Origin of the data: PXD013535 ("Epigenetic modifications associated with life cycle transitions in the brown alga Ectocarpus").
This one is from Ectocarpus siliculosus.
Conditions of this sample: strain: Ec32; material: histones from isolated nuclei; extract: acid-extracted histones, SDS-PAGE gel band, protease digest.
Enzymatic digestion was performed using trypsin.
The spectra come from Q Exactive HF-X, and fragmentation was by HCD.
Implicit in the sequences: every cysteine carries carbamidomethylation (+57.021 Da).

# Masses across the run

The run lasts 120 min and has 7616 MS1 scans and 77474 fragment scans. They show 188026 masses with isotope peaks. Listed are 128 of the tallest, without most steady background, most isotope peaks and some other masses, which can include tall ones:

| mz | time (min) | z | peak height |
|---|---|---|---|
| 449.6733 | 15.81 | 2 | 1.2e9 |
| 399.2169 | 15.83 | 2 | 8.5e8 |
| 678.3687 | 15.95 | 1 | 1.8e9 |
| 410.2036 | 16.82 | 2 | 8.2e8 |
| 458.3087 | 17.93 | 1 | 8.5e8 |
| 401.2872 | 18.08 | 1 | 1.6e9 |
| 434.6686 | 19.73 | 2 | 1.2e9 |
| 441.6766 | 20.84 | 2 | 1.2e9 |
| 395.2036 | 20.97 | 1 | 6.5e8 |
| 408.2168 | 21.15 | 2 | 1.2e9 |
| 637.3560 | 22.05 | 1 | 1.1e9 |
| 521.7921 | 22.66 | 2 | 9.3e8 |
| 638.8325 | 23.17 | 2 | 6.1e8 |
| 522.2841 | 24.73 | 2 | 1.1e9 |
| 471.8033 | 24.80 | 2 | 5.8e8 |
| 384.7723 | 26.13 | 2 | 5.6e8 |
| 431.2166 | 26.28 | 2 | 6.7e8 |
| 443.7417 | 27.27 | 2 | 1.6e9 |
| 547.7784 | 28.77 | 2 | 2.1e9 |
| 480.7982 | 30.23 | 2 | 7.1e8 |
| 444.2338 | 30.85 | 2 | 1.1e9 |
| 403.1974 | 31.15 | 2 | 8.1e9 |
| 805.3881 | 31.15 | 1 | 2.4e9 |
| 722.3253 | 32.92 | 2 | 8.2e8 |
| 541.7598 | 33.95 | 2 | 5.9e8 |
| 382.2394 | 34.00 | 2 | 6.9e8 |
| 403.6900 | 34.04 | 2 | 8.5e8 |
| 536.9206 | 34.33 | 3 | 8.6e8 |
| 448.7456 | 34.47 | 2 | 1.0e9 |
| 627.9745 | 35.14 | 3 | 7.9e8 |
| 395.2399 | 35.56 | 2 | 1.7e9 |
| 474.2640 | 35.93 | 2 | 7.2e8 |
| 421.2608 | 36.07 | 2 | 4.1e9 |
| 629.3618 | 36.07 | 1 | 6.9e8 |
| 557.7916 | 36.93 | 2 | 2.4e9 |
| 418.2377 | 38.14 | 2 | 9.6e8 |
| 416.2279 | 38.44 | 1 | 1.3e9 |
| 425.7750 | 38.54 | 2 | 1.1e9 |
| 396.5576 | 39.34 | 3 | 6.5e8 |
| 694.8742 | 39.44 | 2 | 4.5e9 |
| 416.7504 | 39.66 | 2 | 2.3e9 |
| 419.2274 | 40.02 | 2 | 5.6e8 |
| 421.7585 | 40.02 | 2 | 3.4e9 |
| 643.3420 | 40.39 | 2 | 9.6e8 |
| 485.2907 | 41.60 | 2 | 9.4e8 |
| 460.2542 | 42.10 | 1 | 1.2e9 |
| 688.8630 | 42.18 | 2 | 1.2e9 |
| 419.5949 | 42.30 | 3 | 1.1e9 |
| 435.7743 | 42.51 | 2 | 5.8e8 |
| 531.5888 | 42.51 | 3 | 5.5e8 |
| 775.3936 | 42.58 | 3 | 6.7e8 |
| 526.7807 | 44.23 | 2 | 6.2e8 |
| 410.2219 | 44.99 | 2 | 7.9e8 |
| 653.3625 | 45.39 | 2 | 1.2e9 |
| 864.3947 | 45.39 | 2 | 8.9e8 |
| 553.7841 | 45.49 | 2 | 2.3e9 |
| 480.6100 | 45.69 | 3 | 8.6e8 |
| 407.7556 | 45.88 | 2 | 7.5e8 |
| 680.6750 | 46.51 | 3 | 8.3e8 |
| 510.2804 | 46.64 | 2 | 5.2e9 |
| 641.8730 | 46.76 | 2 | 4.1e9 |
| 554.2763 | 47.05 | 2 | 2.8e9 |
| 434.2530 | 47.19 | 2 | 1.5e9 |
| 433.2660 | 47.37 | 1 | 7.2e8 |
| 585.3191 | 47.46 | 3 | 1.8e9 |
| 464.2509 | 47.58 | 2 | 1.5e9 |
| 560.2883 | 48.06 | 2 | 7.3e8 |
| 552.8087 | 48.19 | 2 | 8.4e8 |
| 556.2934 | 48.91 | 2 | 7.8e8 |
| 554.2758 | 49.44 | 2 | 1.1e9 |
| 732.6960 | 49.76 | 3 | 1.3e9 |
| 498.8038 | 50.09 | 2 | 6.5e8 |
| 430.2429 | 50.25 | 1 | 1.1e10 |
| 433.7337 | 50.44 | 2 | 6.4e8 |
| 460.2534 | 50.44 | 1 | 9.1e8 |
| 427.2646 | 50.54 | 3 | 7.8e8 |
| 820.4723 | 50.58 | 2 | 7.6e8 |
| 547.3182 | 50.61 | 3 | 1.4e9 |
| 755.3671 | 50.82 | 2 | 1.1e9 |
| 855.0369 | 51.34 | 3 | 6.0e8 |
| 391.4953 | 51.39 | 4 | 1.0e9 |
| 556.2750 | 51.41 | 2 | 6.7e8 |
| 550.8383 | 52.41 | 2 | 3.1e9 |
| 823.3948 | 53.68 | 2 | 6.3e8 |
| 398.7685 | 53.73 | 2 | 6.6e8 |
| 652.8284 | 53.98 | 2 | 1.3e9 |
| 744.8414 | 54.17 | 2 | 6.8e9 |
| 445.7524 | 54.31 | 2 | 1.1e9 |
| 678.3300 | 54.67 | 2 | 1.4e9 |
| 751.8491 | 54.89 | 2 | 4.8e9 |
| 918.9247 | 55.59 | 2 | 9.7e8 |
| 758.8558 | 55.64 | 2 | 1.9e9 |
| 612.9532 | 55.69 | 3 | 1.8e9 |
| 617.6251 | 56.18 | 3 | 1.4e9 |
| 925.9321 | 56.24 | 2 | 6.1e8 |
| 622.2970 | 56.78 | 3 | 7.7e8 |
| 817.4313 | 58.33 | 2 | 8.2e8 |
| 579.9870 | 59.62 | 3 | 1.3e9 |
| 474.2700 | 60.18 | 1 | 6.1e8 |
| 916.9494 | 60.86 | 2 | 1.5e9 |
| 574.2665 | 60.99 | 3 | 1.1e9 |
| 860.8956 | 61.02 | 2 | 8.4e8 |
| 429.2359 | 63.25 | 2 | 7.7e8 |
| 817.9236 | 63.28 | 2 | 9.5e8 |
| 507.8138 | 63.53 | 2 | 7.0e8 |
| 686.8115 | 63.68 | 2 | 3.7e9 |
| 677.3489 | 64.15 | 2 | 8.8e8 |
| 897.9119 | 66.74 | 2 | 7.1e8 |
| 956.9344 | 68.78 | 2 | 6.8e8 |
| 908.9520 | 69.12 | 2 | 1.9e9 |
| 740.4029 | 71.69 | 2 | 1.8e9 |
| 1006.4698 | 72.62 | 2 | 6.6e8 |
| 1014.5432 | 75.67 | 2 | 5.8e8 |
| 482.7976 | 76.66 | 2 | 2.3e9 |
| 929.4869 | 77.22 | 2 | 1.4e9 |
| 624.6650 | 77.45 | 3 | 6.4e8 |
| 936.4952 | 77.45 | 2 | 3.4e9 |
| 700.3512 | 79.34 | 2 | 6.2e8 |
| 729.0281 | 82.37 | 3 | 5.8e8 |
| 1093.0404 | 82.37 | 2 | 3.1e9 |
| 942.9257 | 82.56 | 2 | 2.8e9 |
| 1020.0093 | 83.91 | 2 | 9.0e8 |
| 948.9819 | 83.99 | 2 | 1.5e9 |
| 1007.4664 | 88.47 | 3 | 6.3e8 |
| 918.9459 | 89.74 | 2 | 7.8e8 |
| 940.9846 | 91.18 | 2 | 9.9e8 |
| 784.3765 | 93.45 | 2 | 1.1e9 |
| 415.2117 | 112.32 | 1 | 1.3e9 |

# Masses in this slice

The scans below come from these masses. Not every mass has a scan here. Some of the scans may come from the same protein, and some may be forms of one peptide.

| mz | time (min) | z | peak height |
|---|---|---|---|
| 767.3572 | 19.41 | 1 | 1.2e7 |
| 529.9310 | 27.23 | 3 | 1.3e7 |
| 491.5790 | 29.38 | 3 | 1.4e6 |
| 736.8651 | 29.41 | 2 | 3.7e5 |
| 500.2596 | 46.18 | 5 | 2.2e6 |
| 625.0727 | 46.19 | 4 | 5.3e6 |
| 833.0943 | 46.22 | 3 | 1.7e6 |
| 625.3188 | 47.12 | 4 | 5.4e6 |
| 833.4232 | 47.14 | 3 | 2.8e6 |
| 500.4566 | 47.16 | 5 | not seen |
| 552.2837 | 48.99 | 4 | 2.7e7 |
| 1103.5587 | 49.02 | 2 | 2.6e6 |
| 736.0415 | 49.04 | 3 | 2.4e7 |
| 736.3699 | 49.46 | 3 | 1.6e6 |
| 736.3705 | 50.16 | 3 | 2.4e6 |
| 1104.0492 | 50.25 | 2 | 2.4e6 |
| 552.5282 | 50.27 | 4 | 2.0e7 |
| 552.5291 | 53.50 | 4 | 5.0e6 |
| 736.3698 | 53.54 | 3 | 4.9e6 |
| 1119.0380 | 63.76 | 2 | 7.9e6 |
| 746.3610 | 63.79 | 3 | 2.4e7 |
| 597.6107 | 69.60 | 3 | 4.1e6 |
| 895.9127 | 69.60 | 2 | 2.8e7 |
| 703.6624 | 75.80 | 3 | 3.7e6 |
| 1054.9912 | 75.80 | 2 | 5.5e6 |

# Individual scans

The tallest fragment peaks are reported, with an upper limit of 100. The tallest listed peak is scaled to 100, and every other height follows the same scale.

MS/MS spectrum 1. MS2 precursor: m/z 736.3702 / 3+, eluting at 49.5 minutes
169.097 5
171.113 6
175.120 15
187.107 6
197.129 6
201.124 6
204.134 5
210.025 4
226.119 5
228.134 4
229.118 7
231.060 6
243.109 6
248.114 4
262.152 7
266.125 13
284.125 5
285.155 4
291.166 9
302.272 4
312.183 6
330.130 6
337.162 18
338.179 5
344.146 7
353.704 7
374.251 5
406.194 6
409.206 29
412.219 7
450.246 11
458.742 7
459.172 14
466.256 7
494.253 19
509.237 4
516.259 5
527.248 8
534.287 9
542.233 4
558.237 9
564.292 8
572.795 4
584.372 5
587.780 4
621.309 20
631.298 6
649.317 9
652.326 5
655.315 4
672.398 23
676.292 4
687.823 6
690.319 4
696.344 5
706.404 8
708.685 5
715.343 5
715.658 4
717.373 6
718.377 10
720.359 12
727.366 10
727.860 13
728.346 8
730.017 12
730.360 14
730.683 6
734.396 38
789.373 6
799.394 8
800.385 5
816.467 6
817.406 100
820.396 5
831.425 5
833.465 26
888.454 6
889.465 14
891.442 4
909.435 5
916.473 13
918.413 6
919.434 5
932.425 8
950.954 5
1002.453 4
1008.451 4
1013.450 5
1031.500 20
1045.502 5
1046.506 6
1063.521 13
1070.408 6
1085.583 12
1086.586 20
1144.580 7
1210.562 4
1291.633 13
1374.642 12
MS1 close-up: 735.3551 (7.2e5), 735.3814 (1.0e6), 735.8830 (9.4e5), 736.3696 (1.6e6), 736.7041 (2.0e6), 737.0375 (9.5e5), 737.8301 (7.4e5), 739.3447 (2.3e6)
Candidate sequences: {"GAHAINGLVN[Deamidated]DIDVPADKDSGK": "highly likely"}
Source protein: Geranylgeranyl diphosphate reductase, chloroplastic (GGR, D7FRX5)
Marked peaks:
204.13 → y2
291.17 → y3
406.19 → y4
534.29 → y5
649.32 → y6
720.36 → y7
817.41 → y8
409.21 → y8^2
916.47 → y9
458.74 → y9^2
1031.50 → y10
516.26 → y10^2
1144.58 → y11
572.80 → y11^2
1374.64 → y13
687.82 → y13^2
266.13 → b3
337.16 → b4
450.25 → b5
564.29 → b6
621.31 → b7
734.40 → b8
833.47 → b9
1063.52 → b11
1291.63 → b13
187.11 → y2-NH3
631.30 → y6-H2O
799.39 → y8-H2O
800.39 → y8-NH3
728.35 → y14-H2O^2
248.11 → b3-H2O
717.37 → b8-NH3
1045.50 → b11-H2O
706.40 → a8
730.36 → precursor-H2O^3
169.10 → PA internal
171.11 → GL internal
197.13 → VP internal
201.12 → DI-CO internal
228.13 → IN internal
229.12 → DI internal
231.06 → N[Deamidated]D internal
284.13 → PAD internal
285.16 → ING internal
330.13 → VN[Deamidated]D internal
344.15 → N[Deamidated]DI internal
412.22 → PADK internal
459.17 → N[Deamidated]DID internal
527.25 → PADKD internal
1046.51 → b11-H2O+i

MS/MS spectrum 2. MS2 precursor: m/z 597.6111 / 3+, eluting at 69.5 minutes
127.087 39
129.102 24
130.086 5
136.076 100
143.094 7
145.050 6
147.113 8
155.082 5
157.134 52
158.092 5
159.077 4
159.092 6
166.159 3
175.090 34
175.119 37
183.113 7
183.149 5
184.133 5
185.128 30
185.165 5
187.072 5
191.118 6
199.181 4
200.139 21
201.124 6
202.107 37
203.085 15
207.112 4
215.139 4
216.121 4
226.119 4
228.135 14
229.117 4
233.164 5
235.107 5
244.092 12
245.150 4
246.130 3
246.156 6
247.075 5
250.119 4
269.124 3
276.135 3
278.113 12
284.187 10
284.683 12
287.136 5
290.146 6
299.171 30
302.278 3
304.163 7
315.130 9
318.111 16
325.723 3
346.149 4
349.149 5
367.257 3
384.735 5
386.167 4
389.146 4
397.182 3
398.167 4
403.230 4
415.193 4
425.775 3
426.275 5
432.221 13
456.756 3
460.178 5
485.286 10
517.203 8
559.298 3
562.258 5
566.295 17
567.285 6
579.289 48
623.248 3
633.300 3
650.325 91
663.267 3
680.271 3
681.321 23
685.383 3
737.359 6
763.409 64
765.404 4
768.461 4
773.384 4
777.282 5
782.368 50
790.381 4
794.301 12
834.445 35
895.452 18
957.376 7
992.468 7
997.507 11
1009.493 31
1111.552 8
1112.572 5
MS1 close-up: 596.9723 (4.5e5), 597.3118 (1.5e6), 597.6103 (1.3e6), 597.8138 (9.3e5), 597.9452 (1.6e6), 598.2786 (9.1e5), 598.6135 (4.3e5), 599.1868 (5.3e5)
Candidate sequences: {"AMDAGAYNYAIAFQER": "almost certain"}
Source protein: Geranylgeranyl diphosphate reductase, chloroplastic (GGR, D7FRX5)
Marked peaks:
175.12 → y1
304.16 → y2
432.22 → y3
579.29 → y4
290.15 → y4^2
650.33 → y5
763.41 → y6
834.45 → y7
997.51 → y8
1111.55 → y9
737.36 → y13^2
203.09 → b2
318.11 → b3
389.15 → b4
517.20 → b6
680.27 → b7
957.38 → b9
158.09 → y1-NH3
287.14 → y2-NH3
415.19 → y3-NH3
562.26 → y4-NH3
633.30 → y5-NH3
777.28 → b8-NH3
175.09 → a2
157.13 → AI-CO internal
159.08 → DA-CO internal
185.13 → AI internal
187.07 → DA internal
207.11 → AY-CO internal
235.11 → AY internal
244.09 → DAG internal
247.08 → MD internal
250.12 → YN-CO internal
276.14 → FQ internal
278.11 → YN internal
315.13 → DAGA internal
349.15 → AYN internal
136.08 → immonium Y

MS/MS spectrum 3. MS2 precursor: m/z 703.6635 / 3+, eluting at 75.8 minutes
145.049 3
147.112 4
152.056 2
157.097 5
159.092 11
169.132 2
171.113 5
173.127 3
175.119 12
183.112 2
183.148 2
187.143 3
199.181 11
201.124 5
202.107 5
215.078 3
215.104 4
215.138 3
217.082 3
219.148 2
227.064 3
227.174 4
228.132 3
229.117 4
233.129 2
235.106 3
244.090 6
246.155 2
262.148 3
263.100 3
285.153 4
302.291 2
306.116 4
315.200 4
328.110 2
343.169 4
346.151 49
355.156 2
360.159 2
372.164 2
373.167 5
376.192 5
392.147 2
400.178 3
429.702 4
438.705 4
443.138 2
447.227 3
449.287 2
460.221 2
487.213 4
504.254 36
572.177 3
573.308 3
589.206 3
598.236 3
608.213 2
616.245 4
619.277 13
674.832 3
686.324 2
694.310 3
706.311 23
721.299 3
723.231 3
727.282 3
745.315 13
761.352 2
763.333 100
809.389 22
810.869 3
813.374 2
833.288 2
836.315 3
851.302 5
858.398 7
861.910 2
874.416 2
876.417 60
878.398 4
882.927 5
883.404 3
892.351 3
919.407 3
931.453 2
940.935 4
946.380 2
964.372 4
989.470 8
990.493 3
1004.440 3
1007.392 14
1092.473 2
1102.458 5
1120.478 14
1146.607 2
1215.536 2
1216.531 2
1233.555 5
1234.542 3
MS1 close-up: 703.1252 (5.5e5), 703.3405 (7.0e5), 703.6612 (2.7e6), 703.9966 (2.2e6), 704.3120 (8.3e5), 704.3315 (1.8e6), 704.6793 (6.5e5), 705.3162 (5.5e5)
Candidate sequences: {"GVQDSEEFDLIIGSDGANSR": "almost certain"}
Source protein: Geranylgeranyl diphosphate reductase, chloroplastic (GGR, D7FRX5)
Marked peaks:
175.12 → y1
262.15 → y2
376.19 → y3
447.23 → y4
504.25 → y5
619.28 → y6
706.31 → y7
763.33 → y8
876.42 → y9
438.71 → y9^2
157.10 → b2
285.15 → b3
400.18 → b4
487.21 → b5
745.32 → b7
892.35 → b8
1007.39 → b9
1120.48 → b10
1233.56 → b11
373.17 → y8-H2O^2
858.40 → y9-H2O
429.70 → y9-H2O^2
598.24 → b6-H2O
727.28 → b7-H2O
1102.46 → b10-H2O
1215.54 → b11-H2O
1216.53 → b11-NH3
171.11 → IG internal
199.18 → LI-CO internal
201.12 → DL-CO internal
217.08 → SE internal
227.17 → LI internal
228.13 → VQ internal
229.12 → DL internal
235.11 → FD-CO internal
244.09 → QD internal
263.10 → FD internal

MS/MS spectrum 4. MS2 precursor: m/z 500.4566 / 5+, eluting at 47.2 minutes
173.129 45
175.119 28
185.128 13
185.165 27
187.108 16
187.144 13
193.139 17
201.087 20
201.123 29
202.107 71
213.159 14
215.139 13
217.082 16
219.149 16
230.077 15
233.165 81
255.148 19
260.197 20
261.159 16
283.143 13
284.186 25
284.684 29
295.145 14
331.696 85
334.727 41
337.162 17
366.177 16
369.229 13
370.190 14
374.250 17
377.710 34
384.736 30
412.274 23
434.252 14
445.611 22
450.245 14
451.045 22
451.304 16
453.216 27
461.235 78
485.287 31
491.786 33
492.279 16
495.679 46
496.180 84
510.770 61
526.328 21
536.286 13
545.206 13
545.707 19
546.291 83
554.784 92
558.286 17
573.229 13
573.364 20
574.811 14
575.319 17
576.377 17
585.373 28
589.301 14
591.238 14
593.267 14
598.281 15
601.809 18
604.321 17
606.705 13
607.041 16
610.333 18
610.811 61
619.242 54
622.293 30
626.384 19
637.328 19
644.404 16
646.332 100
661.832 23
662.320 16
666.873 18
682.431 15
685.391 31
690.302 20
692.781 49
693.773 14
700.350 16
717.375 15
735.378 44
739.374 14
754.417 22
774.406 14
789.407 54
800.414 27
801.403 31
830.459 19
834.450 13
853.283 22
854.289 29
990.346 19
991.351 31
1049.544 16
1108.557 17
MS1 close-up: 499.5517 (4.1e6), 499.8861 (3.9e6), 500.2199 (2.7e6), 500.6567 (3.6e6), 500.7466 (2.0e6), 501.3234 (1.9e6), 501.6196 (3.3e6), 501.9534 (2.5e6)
Compared with scan 1, the neutral mass is about 291.16 Da heavier. Shared peaks include that scan's b4 and b5. Shifted by that mass, divided by the ion's charge: that scan's y8 to 1108.56 (y10 here), y8^2 to 554.78 (y10^2 here), y9^2 to 604.32 (y11^2 here), y10^2 to 661.83 (y12^2 here).
Candidate sequences: {"GAHAIN[Deamidated]GLVNDIDVPADKDSGKYK": "highly likely"}
Source protein: Geranylgeranyl diphosphate reductase, chloroplastic (GGR, D7FRX5)
Marked peaks:
1108.56 → y10
554.78 → y10^2
370.19 → y10^3
604.32 → y11^2
661.83 → y12^2
337.16 → b4
450.25 → b5
283.14 → b6^2
622.29 → b7
735.38 → b8
834.45 → b9
717.38 → b8-H2O

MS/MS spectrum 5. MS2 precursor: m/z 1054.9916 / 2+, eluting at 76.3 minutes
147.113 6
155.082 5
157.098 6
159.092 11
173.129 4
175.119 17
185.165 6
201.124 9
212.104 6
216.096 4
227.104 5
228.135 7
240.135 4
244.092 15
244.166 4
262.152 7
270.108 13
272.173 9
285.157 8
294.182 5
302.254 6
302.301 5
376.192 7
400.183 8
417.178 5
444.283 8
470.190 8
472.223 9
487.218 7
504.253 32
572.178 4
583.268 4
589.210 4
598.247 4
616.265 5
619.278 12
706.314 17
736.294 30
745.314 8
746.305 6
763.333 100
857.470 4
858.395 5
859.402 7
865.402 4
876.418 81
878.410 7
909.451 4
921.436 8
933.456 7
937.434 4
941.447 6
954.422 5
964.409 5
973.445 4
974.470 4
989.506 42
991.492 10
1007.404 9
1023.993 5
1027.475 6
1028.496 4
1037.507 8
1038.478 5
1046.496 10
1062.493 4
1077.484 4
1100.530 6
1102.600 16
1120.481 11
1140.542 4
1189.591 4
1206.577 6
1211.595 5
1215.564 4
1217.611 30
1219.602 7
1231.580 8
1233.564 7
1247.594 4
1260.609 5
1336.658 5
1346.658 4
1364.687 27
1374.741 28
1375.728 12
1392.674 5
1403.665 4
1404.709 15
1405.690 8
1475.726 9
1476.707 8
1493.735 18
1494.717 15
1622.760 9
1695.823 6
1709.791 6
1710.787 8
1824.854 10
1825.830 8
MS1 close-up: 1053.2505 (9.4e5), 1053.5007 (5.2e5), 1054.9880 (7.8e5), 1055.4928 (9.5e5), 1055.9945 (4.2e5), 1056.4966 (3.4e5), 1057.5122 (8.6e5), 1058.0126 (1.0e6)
The same neutral mass as scan 3, in a different charge state. Recurring here: that scan's y1, y2, y3, y5, y6, y7, y8 and y9.
Candidate sequences: {"GVQDSEEFDLIIGSDGANSR": "almost certain"}
Source protein: Geranylgeranyl diphosphate reductase, chloroplastic (GGR, D7FRX5)
Marked peaks:
175.12 → y1
262.15 → y2
376.19 → y3
504.25 → y5
619.28 → y6
706.31 → y7
763.33 → y8
876.42 → y9
989.51 → y10
1102.60 → y11
1217.61 → y12
1364.69 → y13
1493.74 → y14
1622.76 → y15
1709.79 → y16
1824.85 → y17
157.10 → b2
285.16 → b3
400.18 → b4
487.22 → b5
616.27 → b6
745.31 → b7
1007.40 → b9
1120.48 → b10
1233.56 → b11
1346.66 → b12
1403.67 → b13
746.31 → y8-NH3
858.40 → y9-H2O
859.40 → y9-NH3
1475.73 → y14-H2O
1476.71 → y14-NH3
470.19 → b5-NH3
598.25 → b6-H2O
1215.56 → b11-H2O
1046.50 → precursor-NH3^2
228.14 → VQ internal
244.09 → QD internal
1710.79 → y16+i

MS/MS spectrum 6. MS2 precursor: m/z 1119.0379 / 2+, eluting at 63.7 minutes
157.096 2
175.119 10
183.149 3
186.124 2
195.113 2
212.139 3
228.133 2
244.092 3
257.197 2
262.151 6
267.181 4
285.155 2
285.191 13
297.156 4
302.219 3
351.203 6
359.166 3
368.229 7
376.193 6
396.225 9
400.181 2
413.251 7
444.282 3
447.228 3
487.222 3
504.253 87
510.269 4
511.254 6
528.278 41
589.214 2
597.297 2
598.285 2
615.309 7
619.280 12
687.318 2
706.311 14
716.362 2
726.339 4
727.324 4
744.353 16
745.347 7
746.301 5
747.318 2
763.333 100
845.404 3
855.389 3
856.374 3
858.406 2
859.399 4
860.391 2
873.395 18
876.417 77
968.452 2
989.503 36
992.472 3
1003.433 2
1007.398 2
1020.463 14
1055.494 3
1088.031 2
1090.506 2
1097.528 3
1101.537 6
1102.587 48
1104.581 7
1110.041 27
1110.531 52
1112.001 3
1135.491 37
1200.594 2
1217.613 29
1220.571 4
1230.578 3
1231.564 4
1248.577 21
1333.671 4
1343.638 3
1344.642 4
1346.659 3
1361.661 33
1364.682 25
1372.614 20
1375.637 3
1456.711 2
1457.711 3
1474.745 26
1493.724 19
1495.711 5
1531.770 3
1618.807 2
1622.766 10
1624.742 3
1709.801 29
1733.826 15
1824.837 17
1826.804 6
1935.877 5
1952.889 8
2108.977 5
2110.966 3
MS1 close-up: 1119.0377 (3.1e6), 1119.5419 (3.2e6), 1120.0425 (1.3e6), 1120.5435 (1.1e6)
Against scan 3, the neutral mass is about 128.09 Da heavier. Recurring here: scan 3's y2, y3, y4, y5, y6, y7, y8 and y9. Shifted by that mass: scan 3's b2 to 285.19 (b3 here), b3 to 413.25 (b4 here), b4 to 528.28 (b5 here), b5 to 615.31 (b6 here), b7 to 873.40 (b8 here).
Candidate sequences: {"KGVQDSEEFDLIIGSDGANSR": "almost certain"}
Source protein: Geranylgeranyl diphosphate reductase, chloroplastic (GGR, D7FRX5)
Marked peaks:
175.12 → y1
262.15 → y2
376.19 → y3
447.23 → y4
504.25 → y5
619.28 → y6
706.31 → y7
763.33 → y8
876.42 → y9
989.50 → y10
1102.59 → y11
1217.61 → y12
1364.68 → y13
1493.72 → y14
1622.77 → y15
1709.80 → y16
1824.84 → y17
1952.89 → y18
2108.98 → y20
186.12 → b2
285.19 → b3
413.25 → b4
528.28 → b5
615.31 → b6
744.35 → b7
873.40 → b8
1020.46 → b9
1135.49 → b10
1248.58 → b11
1361.66 → b12
1474.75 → b13
1531.77 → b14
1618.81 → b15
1733.83 → b16
359.17 → y3-NH3
487.22 → y5-NH3
746.30 → y8-NH3
858.41 → y9-H2O
859.40 → y9-NH3
1200.59 → y12-NH3
1346.66 → y13-H2O
267.18 → b3-H2O
396.23 → b4-NH3
510.27 → b5-H2O
511.25 → b5-NH3
597.30 → b6-H2O
598.29 → b6-NH3
726.34 → b7-H2O
727.32 → b7-NH3
856.37 → b8-NH3
1003.43 → b9-NH3
1343.64 → b12-H2O
1344.64 → b12-NH3
1457.71 → b13-NH3
257.20 → a3
716.36 → a7
845.40 → a8
992.47 → a9
1333.67 → a12
1110.04 → precursor-H2O^2
1110.53 → precursor-NH3^2
157.10 → GV internal
228.13 → VQ internal
244.09 → QD internal
285.16 → GVQ internal
400.18 → GVQD internal

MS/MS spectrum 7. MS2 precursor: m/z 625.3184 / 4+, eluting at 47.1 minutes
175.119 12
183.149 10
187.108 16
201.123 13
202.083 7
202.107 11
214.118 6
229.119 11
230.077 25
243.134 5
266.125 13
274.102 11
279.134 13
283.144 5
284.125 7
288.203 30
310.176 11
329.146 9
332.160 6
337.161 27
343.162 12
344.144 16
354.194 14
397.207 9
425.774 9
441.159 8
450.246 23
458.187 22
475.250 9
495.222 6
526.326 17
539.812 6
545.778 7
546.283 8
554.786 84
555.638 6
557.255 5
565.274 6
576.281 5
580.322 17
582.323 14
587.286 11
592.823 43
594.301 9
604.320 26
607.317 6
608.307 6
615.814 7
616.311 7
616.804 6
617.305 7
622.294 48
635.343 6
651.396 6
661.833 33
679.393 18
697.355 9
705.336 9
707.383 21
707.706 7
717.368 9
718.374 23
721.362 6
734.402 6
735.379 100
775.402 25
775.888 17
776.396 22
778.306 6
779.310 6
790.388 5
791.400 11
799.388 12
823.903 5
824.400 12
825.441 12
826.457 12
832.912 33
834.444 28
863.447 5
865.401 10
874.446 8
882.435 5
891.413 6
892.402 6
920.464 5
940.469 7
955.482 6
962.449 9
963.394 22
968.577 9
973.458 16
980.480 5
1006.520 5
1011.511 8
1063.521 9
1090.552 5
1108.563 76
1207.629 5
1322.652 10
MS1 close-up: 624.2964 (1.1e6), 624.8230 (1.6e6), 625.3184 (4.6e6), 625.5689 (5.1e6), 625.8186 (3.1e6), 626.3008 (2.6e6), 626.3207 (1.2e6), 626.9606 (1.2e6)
The same neutral mass as scan 4, in a different charge state and at about the same time. The peaks in common include scan 4's b6^2, b7, b8, b9, y10, y10^2, y11^2 and y12^2.
Candidate sequences: {"GAHAIN[Deamidated]GLVNDIDVPADKDSGKYK": "almost certain"}
Source protein: Geranylgeranyl diphosphate reductase, chloroplastic (GGR, D7FRX5)
Marked peaks:
310.18 → y2
582.32 → y5
697.36 → y6
825.44 → y7
940.47 → y8
1011.51 → y9
1108.56 → y10
554.79 → y10^2
1207.63 → y11
604.32 → y11^2
1322.65 → y12
661.83 → y12^2
718.37 → y13^2
775.89 → y14^2
832.91 → y15^2
882.44 → y16^2
721.36 → y20^3
266.13 → b3
337.16 → b4
450.25 → b5
565.27 → b6
283.14 → b6^2
622.29 → b7
735.38 → b8
834.44 → b9
1063.52 → b11
1090.55 → y10-H2O
545.78 → y10-H2O^2
823.90 → y15-H2O^2
824.40 → y15-NH3^2
717.37 → b8-H2O
594.30 → a7
707.38 → a8
201.12 → IN[Deamidated]-CO internal
202.08 → ND-CO internal
214.12 → VN internal
229.12 → IN[Deamidated] internal
230.08 → ND internal
284.13 → PAD internal
329.15 → VND internal
343.16 → NDI internal
344.14 → DID internal
458.19 → NDID internal
546.28 → y10-H2O^2+i
776.40 → y14^2+i

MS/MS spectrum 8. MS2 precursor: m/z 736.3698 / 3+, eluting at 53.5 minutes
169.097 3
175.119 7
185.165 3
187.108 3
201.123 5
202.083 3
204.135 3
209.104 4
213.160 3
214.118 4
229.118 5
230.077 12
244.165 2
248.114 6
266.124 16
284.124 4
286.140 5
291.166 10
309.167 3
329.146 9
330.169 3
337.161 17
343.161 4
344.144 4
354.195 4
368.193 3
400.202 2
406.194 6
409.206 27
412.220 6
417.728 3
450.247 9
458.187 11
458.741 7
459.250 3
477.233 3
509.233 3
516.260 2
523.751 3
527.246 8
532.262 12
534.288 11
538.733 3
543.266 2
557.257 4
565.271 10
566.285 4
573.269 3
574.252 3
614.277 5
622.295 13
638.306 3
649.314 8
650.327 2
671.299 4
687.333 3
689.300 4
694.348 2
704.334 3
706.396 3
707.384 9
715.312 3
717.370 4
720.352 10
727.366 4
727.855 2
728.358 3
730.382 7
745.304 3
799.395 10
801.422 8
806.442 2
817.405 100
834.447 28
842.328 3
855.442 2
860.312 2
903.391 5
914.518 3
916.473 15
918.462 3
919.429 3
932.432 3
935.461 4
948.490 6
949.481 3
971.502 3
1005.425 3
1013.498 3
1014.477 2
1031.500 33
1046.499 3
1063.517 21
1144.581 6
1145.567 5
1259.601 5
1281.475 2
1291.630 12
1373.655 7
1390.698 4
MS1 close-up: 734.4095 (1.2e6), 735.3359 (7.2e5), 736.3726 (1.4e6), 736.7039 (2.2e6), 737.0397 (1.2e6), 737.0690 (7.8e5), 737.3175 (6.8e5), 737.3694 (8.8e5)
Same precursor as scan 1, but 4 min later. A modification may sit on another residue here, which would move the fragments between the two sites. The peaks in common include that scan's y6, y7, y8, y8^2, y9, y9^2, y10 and y11.
Candidate sequences: {"GAHAIN[Deamidated]GLVNDIDVPADKDSGK": "almost certain"}
Source protein: Geranylgeranyl diphosphate reductase, chloroplastic (GGR, D7FRX5)
Marked peaks:
204.14 → y2
291.17 → y3
406.19 → y4
534.29 → y5
649.31 → y6
720.35 → y7
817.41 → y8
409.21 → y8^2
916.47 → y9
458.74 → y9^2
1031.50 → y10
1144.58 → y11
1259.60 → y12
1373.66 → y13
687.33 → y13^2
266.12 → b3
337.16 → b4
450.25 → b5
565.27 → b6
622.30 → b7
368.19 → b8^2
834.45 → b9
417.73 → b9^2
948.49 → b10
1063.52 → b11
532.26 → b11^2
1291.63 → b13
1390.70 → b14
187.11 → y2-NH3
799.40 → y8-H2O
400.20 → y8-H2O^2
1013.50 → y10-H2O
1014.48 → y10-NH3
727.86 → y14-H2O^2
728.36 → y14-NH3^2
248.11 → b3-H2O
717.37 → b8-H2O
1046.50 → b11-NH3
523.75 → b11-NH3^2
309.17 → a4
169.10 → PA internal
185.17 → LV-CO internal
201.12 → IN[Deamidated]-CO internal
202.08 → ND-CO internal
209.10 → AH internal
213.16 → LV internal
214.12 → VN internal
229.12 → IN[Deamidated] internal
230.08 → ND internal
284.12 → PAD internal
286.14 → IN[Deamidated]G internal
329.15 → VND internal
343.16 → NDI internal
344.14 → DID internal
412.22 → PADK internal
458.19 → NDID internal
527.25 → PADKD internal
614.28 → PADKDS internal

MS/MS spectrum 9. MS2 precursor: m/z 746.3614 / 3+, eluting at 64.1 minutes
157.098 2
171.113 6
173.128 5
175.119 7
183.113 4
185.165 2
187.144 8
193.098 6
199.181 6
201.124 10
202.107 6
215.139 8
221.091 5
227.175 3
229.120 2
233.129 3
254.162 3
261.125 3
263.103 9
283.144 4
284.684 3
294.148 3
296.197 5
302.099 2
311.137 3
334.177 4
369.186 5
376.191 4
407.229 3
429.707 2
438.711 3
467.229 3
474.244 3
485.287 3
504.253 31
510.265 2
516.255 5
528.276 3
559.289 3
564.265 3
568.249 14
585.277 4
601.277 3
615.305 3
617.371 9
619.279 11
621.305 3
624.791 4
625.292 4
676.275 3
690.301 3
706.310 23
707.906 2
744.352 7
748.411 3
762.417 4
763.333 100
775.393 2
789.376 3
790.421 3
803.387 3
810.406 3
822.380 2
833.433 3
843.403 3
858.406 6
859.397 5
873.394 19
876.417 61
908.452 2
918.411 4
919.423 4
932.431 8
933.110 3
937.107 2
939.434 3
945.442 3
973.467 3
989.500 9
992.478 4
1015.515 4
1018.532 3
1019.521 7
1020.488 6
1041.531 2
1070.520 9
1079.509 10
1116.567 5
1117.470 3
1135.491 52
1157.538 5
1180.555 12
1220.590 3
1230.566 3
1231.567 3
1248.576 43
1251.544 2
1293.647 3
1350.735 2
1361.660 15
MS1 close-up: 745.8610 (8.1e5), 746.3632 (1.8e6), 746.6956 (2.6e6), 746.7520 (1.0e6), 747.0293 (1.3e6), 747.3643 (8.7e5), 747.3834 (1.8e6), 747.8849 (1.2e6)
The same neutral mass as scan 6, at another charge and at about the same time. Recurring here: scan 6's y1, y3, y5, y6, y7, y8, y9 and y10.
Candidate sequences: {"KGVQDSEEFDLIIGSDGANSR": "almost certain"}
Source protein: Geranylgeranyl diphosphate reductase, chloroplastic (GGR, D7FRX5)
Marked peaks:
175.12 → y1
376.19 → y3
504.25 → y5
619.28 → y6
706.31 → y7
763.33 → y8
876.42 → y9
438.71 → y9^2
989.50 → y10
528.28 → b5
615.31 → b6
744.35 → b7
873.39 → b8
1135.49 → b10
568.25 → b10^2
1248.58 → b11
624.79 → b11^2
1361.66 → b12
858.41 → y9-H2O
859.40 → y9-NH3
429.71 → y9-H2O^2
510.27 → b5-H2O
1117.47 → b10-H2O
1230.57 → b11-H2O
157.10 → GV internal
171.11 → IG internal
199.18 → LI-CO internal
201.12 → DL-CO internal
227.18 → LI internal
229.12 → DL internal
263.10 → FD internal
625.29 → b11^2+i
1231.57 → b11-H2O+i

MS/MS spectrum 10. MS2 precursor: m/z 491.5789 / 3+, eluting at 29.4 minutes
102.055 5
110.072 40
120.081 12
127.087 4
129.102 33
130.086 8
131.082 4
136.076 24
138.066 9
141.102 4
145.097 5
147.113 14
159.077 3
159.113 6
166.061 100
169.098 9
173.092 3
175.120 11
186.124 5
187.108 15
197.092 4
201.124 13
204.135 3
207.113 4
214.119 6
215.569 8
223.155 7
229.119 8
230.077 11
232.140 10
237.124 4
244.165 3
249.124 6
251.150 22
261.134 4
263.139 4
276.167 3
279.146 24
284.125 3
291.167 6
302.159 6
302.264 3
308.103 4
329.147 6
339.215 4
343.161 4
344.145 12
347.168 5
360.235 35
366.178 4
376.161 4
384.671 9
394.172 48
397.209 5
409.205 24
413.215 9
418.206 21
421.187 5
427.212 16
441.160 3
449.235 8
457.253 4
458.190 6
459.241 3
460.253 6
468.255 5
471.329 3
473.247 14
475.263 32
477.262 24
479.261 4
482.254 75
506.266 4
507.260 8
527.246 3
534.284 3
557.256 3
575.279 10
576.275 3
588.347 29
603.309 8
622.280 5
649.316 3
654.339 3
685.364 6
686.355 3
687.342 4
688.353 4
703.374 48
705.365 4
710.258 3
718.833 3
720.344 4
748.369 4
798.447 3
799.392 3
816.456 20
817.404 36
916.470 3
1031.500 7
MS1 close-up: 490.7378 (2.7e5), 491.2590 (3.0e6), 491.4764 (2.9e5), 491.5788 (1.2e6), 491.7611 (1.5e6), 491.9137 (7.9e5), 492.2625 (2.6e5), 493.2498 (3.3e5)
Against scan 8, this peptide measures about 734.37 Da lighter. Shared peaks include that scan's y3, y5, y6, y7, y8, y8^2, y9 and y10. Shifted by that mass: that scan's b10 to 214.12 (b2 here), b11 to 329.15 (b3 here), b13 to 557.26 (b5 here).
Candidate sequences: {"VNDIDVPADKDSGK": "highly likely"}
Source protein: Geranylgeranyl diphosphate reductase, chloroplastic (GGR, D7FRX5)
Marked peaks:
147.11 → y1
204.14 → y2
291.17 → y3
534.28 → y5
649.32 → y6
720.34 → y7
817.40 → y8
409.21 → y8^2
916.47 → y9
1031.50 → y10
214.12 → b2
329.15 → b3
557.26 → b5
129.10 → y1-H2O
130.09 → y1-NH3
187.11 → y2-NH3
799.39 → y8-H2O
197.09 → b2-NH3
186.12 → a2

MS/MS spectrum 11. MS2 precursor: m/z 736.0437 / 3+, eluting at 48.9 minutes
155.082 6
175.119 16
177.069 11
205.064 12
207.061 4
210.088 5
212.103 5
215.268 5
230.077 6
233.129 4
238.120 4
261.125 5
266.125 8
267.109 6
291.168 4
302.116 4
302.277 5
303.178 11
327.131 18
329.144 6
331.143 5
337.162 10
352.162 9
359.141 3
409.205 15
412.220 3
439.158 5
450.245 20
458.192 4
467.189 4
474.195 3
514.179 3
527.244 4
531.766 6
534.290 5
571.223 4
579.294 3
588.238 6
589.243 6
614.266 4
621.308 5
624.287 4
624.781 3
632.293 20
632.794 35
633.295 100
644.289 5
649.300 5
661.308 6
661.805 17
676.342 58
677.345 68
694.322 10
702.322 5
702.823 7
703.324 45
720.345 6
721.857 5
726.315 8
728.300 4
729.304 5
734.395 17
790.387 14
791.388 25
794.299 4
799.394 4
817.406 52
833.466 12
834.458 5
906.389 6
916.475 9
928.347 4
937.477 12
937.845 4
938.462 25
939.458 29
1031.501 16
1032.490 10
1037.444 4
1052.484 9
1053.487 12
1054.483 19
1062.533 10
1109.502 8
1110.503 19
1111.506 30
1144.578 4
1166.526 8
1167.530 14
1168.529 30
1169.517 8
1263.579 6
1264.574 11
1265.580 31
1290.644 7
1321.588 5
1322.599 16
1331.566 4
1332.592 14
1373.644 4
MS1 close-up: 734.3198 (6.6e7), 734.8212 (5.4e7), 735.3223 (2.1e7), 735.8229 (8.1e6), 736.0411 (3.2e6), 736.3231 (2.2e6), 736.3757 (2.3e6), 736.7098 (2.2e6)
Against scan 8, the neutral mass is about 0.98 Da lighter. Recurring here: scan 8's y5, y7, y8, y8^2, y9, y10, y11 and y13. Moved by the same mass, divided by the ion's charge: scan 8's b7 to 621.31, b9 to 833.47, b11 to 1062.53, b11^2 to 531.77, b13 to 1290.64.
Candidate sequences: {"GAHAINGLVNDIDVPADKDSGK": "almost certain"}
Source protein: Geranylgeranyl diphosphate reductase, chloroplastic (GGR, D7FRX5)
Marked peaks:
291.17 → y3
534.29 → y5
720.35 → y7
817.41 → y8
409.21 → y8^2
916.48 → y9
1031.50 → y10
1144.58 → y11
1373.64 → y13
266.13 → b3
337.16 → b4
450.25 → b5
621.31 → b7
734.40 → b8
833.47 → b9
1062.53 → b11
531.77 → b11^2
1290.64 → b13
632.29 → y6-NH3
703.32 → y7-NH3
352.16 → y7-NH3^2
799.39 → y8-H2O
329.14 → VND internal
412.22 → PADK internal
458.19 → NDID internal
527.24 → PADKD internal

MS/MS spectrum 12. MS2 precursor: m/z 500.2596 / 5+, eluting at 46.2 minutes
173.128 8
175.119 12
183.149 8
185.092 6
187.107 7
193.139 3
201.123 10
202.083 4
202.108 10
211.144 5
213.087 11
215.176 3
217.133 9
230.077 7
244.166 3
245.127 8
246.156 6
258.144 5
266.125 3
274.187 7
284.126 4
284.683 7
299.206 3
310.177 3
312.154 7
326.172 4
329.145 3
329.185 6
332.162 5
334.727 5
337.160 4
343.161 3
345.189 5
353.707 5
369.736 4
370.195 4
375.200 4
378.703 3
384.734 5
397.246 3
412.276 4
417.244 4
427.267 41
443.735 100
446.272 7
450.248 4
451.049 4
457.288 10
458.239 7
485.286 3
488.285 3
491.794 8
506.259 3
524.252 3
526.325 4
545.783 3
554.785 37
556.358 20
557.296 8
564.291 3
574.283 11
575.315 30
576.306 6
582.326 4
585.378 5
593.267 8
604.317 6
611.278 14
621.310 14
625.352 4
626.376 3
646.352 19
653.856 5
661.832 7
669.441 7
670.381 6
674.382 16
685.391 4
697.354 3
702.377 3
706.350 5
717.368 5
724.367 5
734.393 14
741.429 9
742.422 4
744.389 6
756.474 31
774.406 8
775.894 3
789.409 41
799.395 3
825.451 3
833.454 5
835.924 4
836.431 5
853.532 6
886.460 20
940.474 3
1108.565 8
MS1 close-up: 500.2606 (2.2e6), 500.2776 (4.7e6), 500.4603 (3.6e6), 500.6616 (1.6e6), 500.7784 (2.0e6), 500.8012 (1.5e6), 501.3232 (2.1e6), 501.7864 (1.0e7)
Compared with scan 7, this peptide measures about 0.98 Da lighter. Shared peaks include that scan's y6, y7, y8, y10, y10^2, y11^2, y12^2 and y14^2. Shifted by that mass: scan 7's b6 to 564.29, b7 to 621.31, b8 to 734.39, b9 to 833.45.
Candidate sequences: {"GAHAINGLVNDIDVPADKDSGKYK": "almost certain"}
Source protein: Geranylgeranyl diphosphate reductase, chloroplastic (GGR, D7FRX5)
Marked peaks:
310.18 → y2
582.33 → y5
697.35 → y6
825.45 → y7
940.47 → y8
506.26 → y9^2
1108.57 → y10
554.79 → y10^2
370.20 → y10^3
604.32 → y11^2
661.83 → y12^2
775.89 → y14^2
266.13 → b3
337.16 → b4
450.25 → b5
564.29 → b6
621.31 → b7
734.39 → b8
833.45 → b9
545.78 → y10-H2O^2
717.37 → b8-NH3
Likely interfering peptide: LPDVETAVR (2+, m/z 500.28): y1 175.12, b2 211.14, y2 274.19, b3 326.17, y4 446.27, y5 575.32, y6 674.38, y7 789.41, y8 886.46

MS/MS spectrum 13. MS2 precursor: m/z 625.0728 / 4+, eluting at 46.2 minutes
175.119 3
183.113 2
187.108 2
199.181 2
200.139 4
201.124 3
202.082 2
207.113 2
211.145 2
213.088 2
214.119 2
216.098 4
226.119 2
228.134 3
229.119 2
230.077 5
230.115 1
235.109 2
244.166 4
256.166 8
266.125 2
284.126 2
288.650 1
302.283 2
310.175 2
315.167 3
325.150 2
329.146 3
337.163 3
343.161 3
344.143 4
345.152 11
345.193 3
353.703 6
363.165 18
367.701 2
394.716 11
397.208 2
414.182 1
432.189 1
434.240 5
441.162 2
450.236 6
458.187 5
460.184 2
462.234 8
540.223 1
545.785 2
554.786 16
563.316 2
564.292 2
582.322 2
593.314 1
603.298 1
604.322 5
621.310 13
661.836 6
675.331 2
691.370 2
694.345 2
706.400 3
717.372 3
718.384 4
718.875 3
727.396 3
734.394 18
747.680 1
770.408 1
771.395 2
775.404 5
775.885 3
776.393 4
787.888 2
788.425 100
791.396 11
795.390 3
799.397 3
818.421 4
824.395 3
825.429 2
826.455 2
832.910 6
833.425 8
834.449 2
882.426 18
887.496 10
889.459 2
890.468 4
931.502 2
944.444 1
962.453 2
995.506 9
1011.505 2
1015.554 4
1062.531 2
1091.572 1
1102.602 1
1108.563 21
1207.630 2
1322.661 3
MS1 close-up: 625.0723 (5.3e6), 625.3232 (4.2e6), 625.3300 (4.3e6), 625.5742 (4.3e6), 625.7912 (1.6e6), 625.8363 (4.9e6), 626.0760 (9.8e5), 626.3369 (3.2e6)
Same neutral mass as scan 12, at another charge and at about the same time. Shared peaks include scan 12's b8, y2, y5, y10, y10^2, y11^2, y12^2 and y14^2.
Candidate sequences: {"GAHAINGLVNDIDVPADKDSGKYK": "almost certain"}
Source protein: Geranylgeranyl diphosphate reductase, chloroplastic (GGR, D7FRX5)
Marked peaks:
310.18 → y2
582.32 → y5
1011.51 → y9
1108.56 → y10
554.79 → y10^2
1207.63 → y11
604.32 → y11^2
1322.66 → y12
661.84 → y12^2
775.89 → y14^2
832.91 → y15^2
266.13 → b3
337.16 → b4
564.29 → b6
621.31 → b7
734.39 → b8
367.70 → b8^2
1062.53 → b11
545.79 → y10-H2O^2
824.40 → y15-NH3^2
603.30 → b7-H2O
717.37 → b8-NH3
770.41 → b16-H2O^2
593.31 → a7
706.40 → a8
284.13 → PAD internal
315.17 → ADK internal
329.15 → VND internal
343.16 → NDI internal
344.14 → DID internal
458.19 → NDID internal
776.39 → y14^2+i

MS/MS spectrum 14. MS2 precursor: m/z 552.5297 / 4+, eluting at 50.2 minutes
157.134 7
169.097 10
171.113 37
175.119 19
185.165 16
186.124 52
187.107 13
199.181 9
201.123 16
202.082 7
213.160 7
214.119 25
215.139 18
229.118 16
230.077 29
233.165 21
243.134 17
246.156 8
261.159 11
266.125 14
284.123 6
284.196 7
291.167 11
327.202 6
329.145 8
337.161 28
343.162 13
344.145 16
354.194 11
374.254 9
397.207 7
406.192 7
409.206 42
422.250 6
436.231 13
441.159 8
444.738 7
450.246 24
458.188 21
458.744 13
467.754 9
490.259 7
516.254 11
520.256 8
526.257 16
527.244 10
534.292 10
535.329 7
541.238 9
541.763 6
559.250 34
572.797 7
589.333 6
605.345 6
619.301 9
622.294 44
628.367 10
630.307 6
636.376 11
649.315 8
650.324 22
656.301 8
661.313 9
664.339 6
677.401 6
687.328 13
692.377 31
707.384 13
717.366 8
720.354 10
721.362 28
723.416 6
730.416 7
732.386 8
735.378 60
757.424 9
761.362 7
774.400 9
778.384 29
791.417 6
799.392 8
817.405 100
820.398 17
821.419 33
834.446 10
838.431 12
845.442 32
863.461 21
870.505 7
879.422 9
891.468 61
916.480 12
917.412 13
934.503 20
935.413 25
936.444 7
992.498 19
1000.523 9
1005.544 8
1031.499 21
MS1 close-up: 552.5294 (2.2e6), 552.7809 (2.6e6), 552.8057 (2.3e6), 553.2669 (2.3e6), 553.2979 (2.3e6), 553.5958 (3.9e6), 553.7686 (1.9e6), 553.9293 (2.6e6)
The same neutral mass as scan 1, in a different charge state. A modification may sit on another residue here, which would move the fragments between the two sites. The peaks in common include that scan's y7, y8, y8^2, y9, y9^2, y10, y10^2 and y11^2.
Candidate sequences: {"GAHAIN[Deamidated]GLVNDIDVPADKDSGK": "almost certain"}
Source protein: Geranylgeranyl diphosphate reductase, chloroplastic (GGR, D7FRX5)
Marked peaks:
291.17 → y3
406.19 → y4
534.29 → y5
649.32 → y6
720.35 → y7
817.41 → y8
409.21 → y8^2
916.48 → y9
458.74 → y9^2
1031.50 → y10
516.25 → y10^2
572.80 → y11^2
630.31 → y12^2
687.33 → y13^2
717.37 → y21^3
266.13 → b3
337.16 → b4
450.25 → b5
622.29 → b7
735.38 → b8
834.45 → b9
186.12 → y2-H2O
187.11 → y2-NH3
799.39 → y8-H2O
422.25 → a5
707.38 → a8
284.12 → PAD internal
327.20 → LVN internal
329.15 → VND internal
343.16 → NDI internal
344.15 → DID internal
458.19 → NDID internal
527.24 → PADKD internal

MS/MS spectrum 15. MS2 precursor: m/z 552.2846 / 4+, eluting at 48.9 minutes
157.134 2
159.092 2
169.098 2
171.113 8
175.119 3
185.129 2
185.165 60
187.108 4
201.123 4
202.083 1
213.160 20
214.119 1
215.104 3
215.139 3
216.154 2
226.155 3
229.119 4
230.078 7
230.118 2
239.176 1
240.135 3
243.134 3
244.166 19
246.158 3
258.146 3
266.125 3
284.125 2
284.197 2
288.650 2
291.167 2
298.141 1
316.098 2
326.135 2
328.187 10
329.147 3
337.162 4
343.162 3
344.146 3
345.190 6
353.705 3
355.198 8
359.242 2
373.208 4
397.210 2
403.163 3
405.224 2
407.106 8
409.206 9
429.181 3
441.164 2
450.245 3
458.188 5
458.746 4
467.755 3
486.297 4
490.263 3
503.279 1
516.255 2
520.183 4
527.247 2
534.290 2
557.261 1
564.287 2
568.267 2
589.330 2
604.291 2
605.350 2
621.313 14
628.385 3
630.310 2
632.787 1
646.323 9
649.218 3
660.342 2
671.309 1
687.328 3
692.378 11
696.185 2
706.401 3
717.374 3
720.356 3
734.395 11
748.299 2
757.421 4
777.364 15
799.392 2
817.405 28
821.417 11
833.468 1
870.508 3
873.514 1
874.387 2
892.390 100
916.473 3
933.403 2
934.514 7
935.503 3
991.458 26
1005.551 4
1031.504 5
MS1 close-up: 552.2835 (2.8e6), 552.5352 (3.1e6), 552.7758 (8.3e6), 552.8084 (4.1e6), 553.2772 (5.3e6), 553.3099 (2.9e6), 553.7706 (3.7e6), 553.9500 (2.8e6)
Same neutral mass as scan 11, in a different charge state and at about the same time. Shared peaks include scan 11's b9, y3, y5, y7, y8, y8^2, y9 and y10.
Candidate sequences: {"GAHAINGLVNDIDVPADKDSGK": "almost certain"}
Source protein: Geranylgeranyl diphosphate reductase, chloroplastic (GGR, D7FRX5)
Marked peaks:
291.17 → y3
534.29 → y5
720.36 → y7
817.41 → y8
409.21 → y8^2
916.47 → y9
458.75 → y9^2
1031.50 → y10
516.26 → y10^2
630.31 → y12^2
687.33 → y13^2
266.13 → b3
337.16 → b4
450.25 → b5
564.29 → b6
621.31 → b7
734.40 → b8
833.47 → b9
187.11 → y2-NH3
799.39 → y8-H2O
604.29 → b7-NH3
717.37 → b8-NH3
706.40 → a8
Likely interfering peptide: IVDMCIEPK (2+, m/z 552.77): b2 213.16, y2 244.17, b3 328.19, y3 373.21, y4 486.30, y5 646.32, y6 777.36, y7 892.39, y8 991.46

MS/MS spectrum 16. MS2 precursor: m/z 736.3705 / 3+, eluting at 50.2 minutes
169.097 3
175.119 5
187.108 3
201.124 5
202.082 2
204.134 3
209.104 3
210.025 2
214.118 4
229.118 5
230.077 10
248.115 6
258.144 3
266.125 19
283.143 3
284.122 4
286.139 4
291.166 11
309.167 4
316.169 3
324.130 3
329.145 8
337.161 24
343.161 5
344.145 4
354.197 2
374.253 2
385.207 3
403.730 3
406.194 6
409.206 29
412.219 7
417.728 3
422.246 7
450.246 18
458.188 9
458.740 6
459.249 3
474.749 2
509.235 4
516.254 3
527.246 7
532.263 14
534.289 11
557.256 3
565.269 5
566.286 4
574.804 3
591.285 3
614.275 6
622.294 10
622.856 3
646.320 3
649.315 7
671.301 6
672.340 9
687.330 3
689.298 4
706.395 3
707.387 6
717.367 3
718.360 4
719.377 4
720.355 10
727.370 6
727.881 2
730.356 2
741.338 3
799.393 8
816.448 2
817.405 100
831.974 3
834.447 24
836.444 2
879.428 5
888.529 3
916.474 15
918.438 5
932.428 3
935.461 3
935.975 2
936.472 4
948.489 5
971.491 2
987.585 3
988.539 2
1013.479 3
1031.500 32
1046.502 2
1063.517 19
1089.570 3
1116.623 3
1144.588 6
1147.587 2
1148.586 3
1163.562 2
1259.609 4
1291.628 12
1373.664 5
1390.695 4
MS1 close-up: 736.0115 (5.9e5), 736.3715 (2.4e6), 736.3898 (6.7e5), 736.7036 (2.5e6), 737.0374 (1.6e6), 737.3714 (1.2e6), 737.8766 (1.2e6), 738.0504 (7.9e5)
Same neutral mass as scan 14, at another charge and at about the same time. Recurring here: that scan's y7, y8, y8^2, y9, y9^2, y10, y10^2 and y13^2.
Candidate sequences: {"GAHAIN[Deamidated]GLVNDIDVPADKDSGK": "almost certain"}
Source protein: Geranylgeranyl diphosphate reductase, chloroplastic (GGR, D7FRX5)
Marked peaks:
204.13 → y2
291.17 → y3
406.19 → y4
534.29 → y5
649.32 → y6
720.36 → y7
817.41 → y8
409.21 → y8^2
916.47 → y9
458.74 → y9^2
1031.50 → y10
516.25 → y10^2
1144.59 → y11
1259.61 → y12
1373.66 → y13
687.33 → y13^2
879.43 → y17^2
935.98 → y18^2
971.49 → y19^2
266.13 → b3
337.16 → b4
450.25 → b5
565.27 → b6
283.14 → b6^2
622.29 → b7
834.45 → b9
417.73 → b9^2
948.49 → b10
474.75 → b10^2
1063.52 → b11
532.26 → b11^2
1291.63 → b13
646.32 → b13^2
1390.70 → b14
187.11 → y2-NH3
799.39 → y8-H2O
248.12 → b3-H2O
717.37 → b8-H2O
309.17 → a4
169.10 → PA internal
201.12 → IN[Deamidated]-CO internal
202.08 → ND-CO internal
209.10 → AH internal
214.12 → VN internal
229.12 → IN[Deamidated] internal
230.08 → ND internal
284.12 → PAD internal
286.14 → IN[Deamidated]G internal
329.15 → VND internal
343.16 → NDI internal
344.15 → DID internal
385.21 → N[Deamidated]GLV internal
412.22 → PADK internal
458.19 → NDID internal
527.25 → PADKD internal
614.28 → PADKDS internal
936.47 → y18^2+i

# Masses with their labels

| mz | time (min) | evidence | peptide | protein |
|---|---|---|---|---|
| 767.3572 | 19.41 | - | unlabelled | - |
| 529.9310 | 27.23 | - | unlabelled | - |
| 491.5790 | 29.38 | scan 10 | VNDIDVPADKDSGK | GGR |
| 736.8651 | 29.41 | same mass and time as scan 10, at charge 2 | VNDIDVPADKDSGK | GGR |
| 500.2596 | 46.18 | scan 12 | GAHAINGLVNDIDVPADKDSGKYK | GGR |
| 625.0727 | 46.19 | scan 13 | GAHAINGLVNDIDVPADKDSGKYK | GGR |
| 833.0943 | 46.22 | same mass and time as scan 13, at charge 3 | GAHAINGLVNDIDVPADKDSGKYK | GGR |
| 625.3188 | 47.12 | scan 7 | GAHAIN[Deamidated]GLVNDIDVPADKDSGKYK | GGR |
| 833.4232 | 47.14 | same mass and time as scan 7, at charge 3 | GAHAIN[Deamidated]GLVNDIDVPADKDSGKYK | GGR |
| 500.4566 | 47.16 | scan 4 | GAHAIN[Deamidated]GLVNDIDVPADKDSGKYK | GGR |
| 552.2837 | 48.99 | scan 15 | GAHAINGLVNDIDVPADKDSGK | GGR |
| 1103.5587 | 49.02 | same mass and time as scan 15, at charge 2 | GAHAINGLVNDIDVPADKDSGK | GGR |
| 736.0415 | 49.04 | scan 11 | GAHAINGLVNDIDVPADKDSGK | GGR |
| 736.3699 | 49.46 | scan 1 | GAHAINGLVN[Deamidated]DIDVPADKDSGK | GGR |
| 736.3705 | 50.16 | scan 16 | GAHAIN[Deamidated]GLVNDIDVPADKDSGK | GGR |
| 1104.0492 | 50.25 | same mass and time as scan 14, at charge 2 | GAHAIN[Deamidated]GLVNDIDVPADKDSGK | GGR |
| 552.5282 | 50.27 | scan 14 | GAHAIN[Deamidated]GLVNDIDVPADKDSGK | GGR |
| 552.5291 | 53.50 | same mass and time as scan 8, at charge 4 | GAHAIN[Deamidated]GLVNDIDVPADKDSGK | GGR |
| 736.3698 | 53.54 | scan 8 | GAHAIN[Deamidated]GLVNDIDVPADKDSGK | GGR |
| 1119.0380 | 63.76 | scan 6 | KGVQDSEEFDLIIGSDGANSR | GGR |
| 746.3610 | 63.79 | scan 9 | KGVQDSEEFDLIIGSDGANSR | GGR |
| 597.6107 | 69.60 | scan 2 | AMDAGAYNYAIAFQER | GGR |
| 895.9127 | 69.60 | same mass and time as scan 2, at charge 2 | AMDAGAYNYAIAFQER | GGR |
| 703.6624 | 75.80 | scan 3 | GVQDSEEFDLIIGSDGANSR | GGR |
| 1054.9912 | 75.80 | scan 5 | GVQDSEEFDLIIGSDGANSR | GGR |

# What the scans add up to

- Scans 1, 2, 3, 4, 5, 6, 7, 8, 9, 10, 11, 12, 13, 14, 15 and 16: 6 peptides of Geranylgeranyl diphosphate reductase, chloroplastic (GGR, D7FRX5). These scans cover residues 160-183, 195-215 and 219-234 of its 474 residues.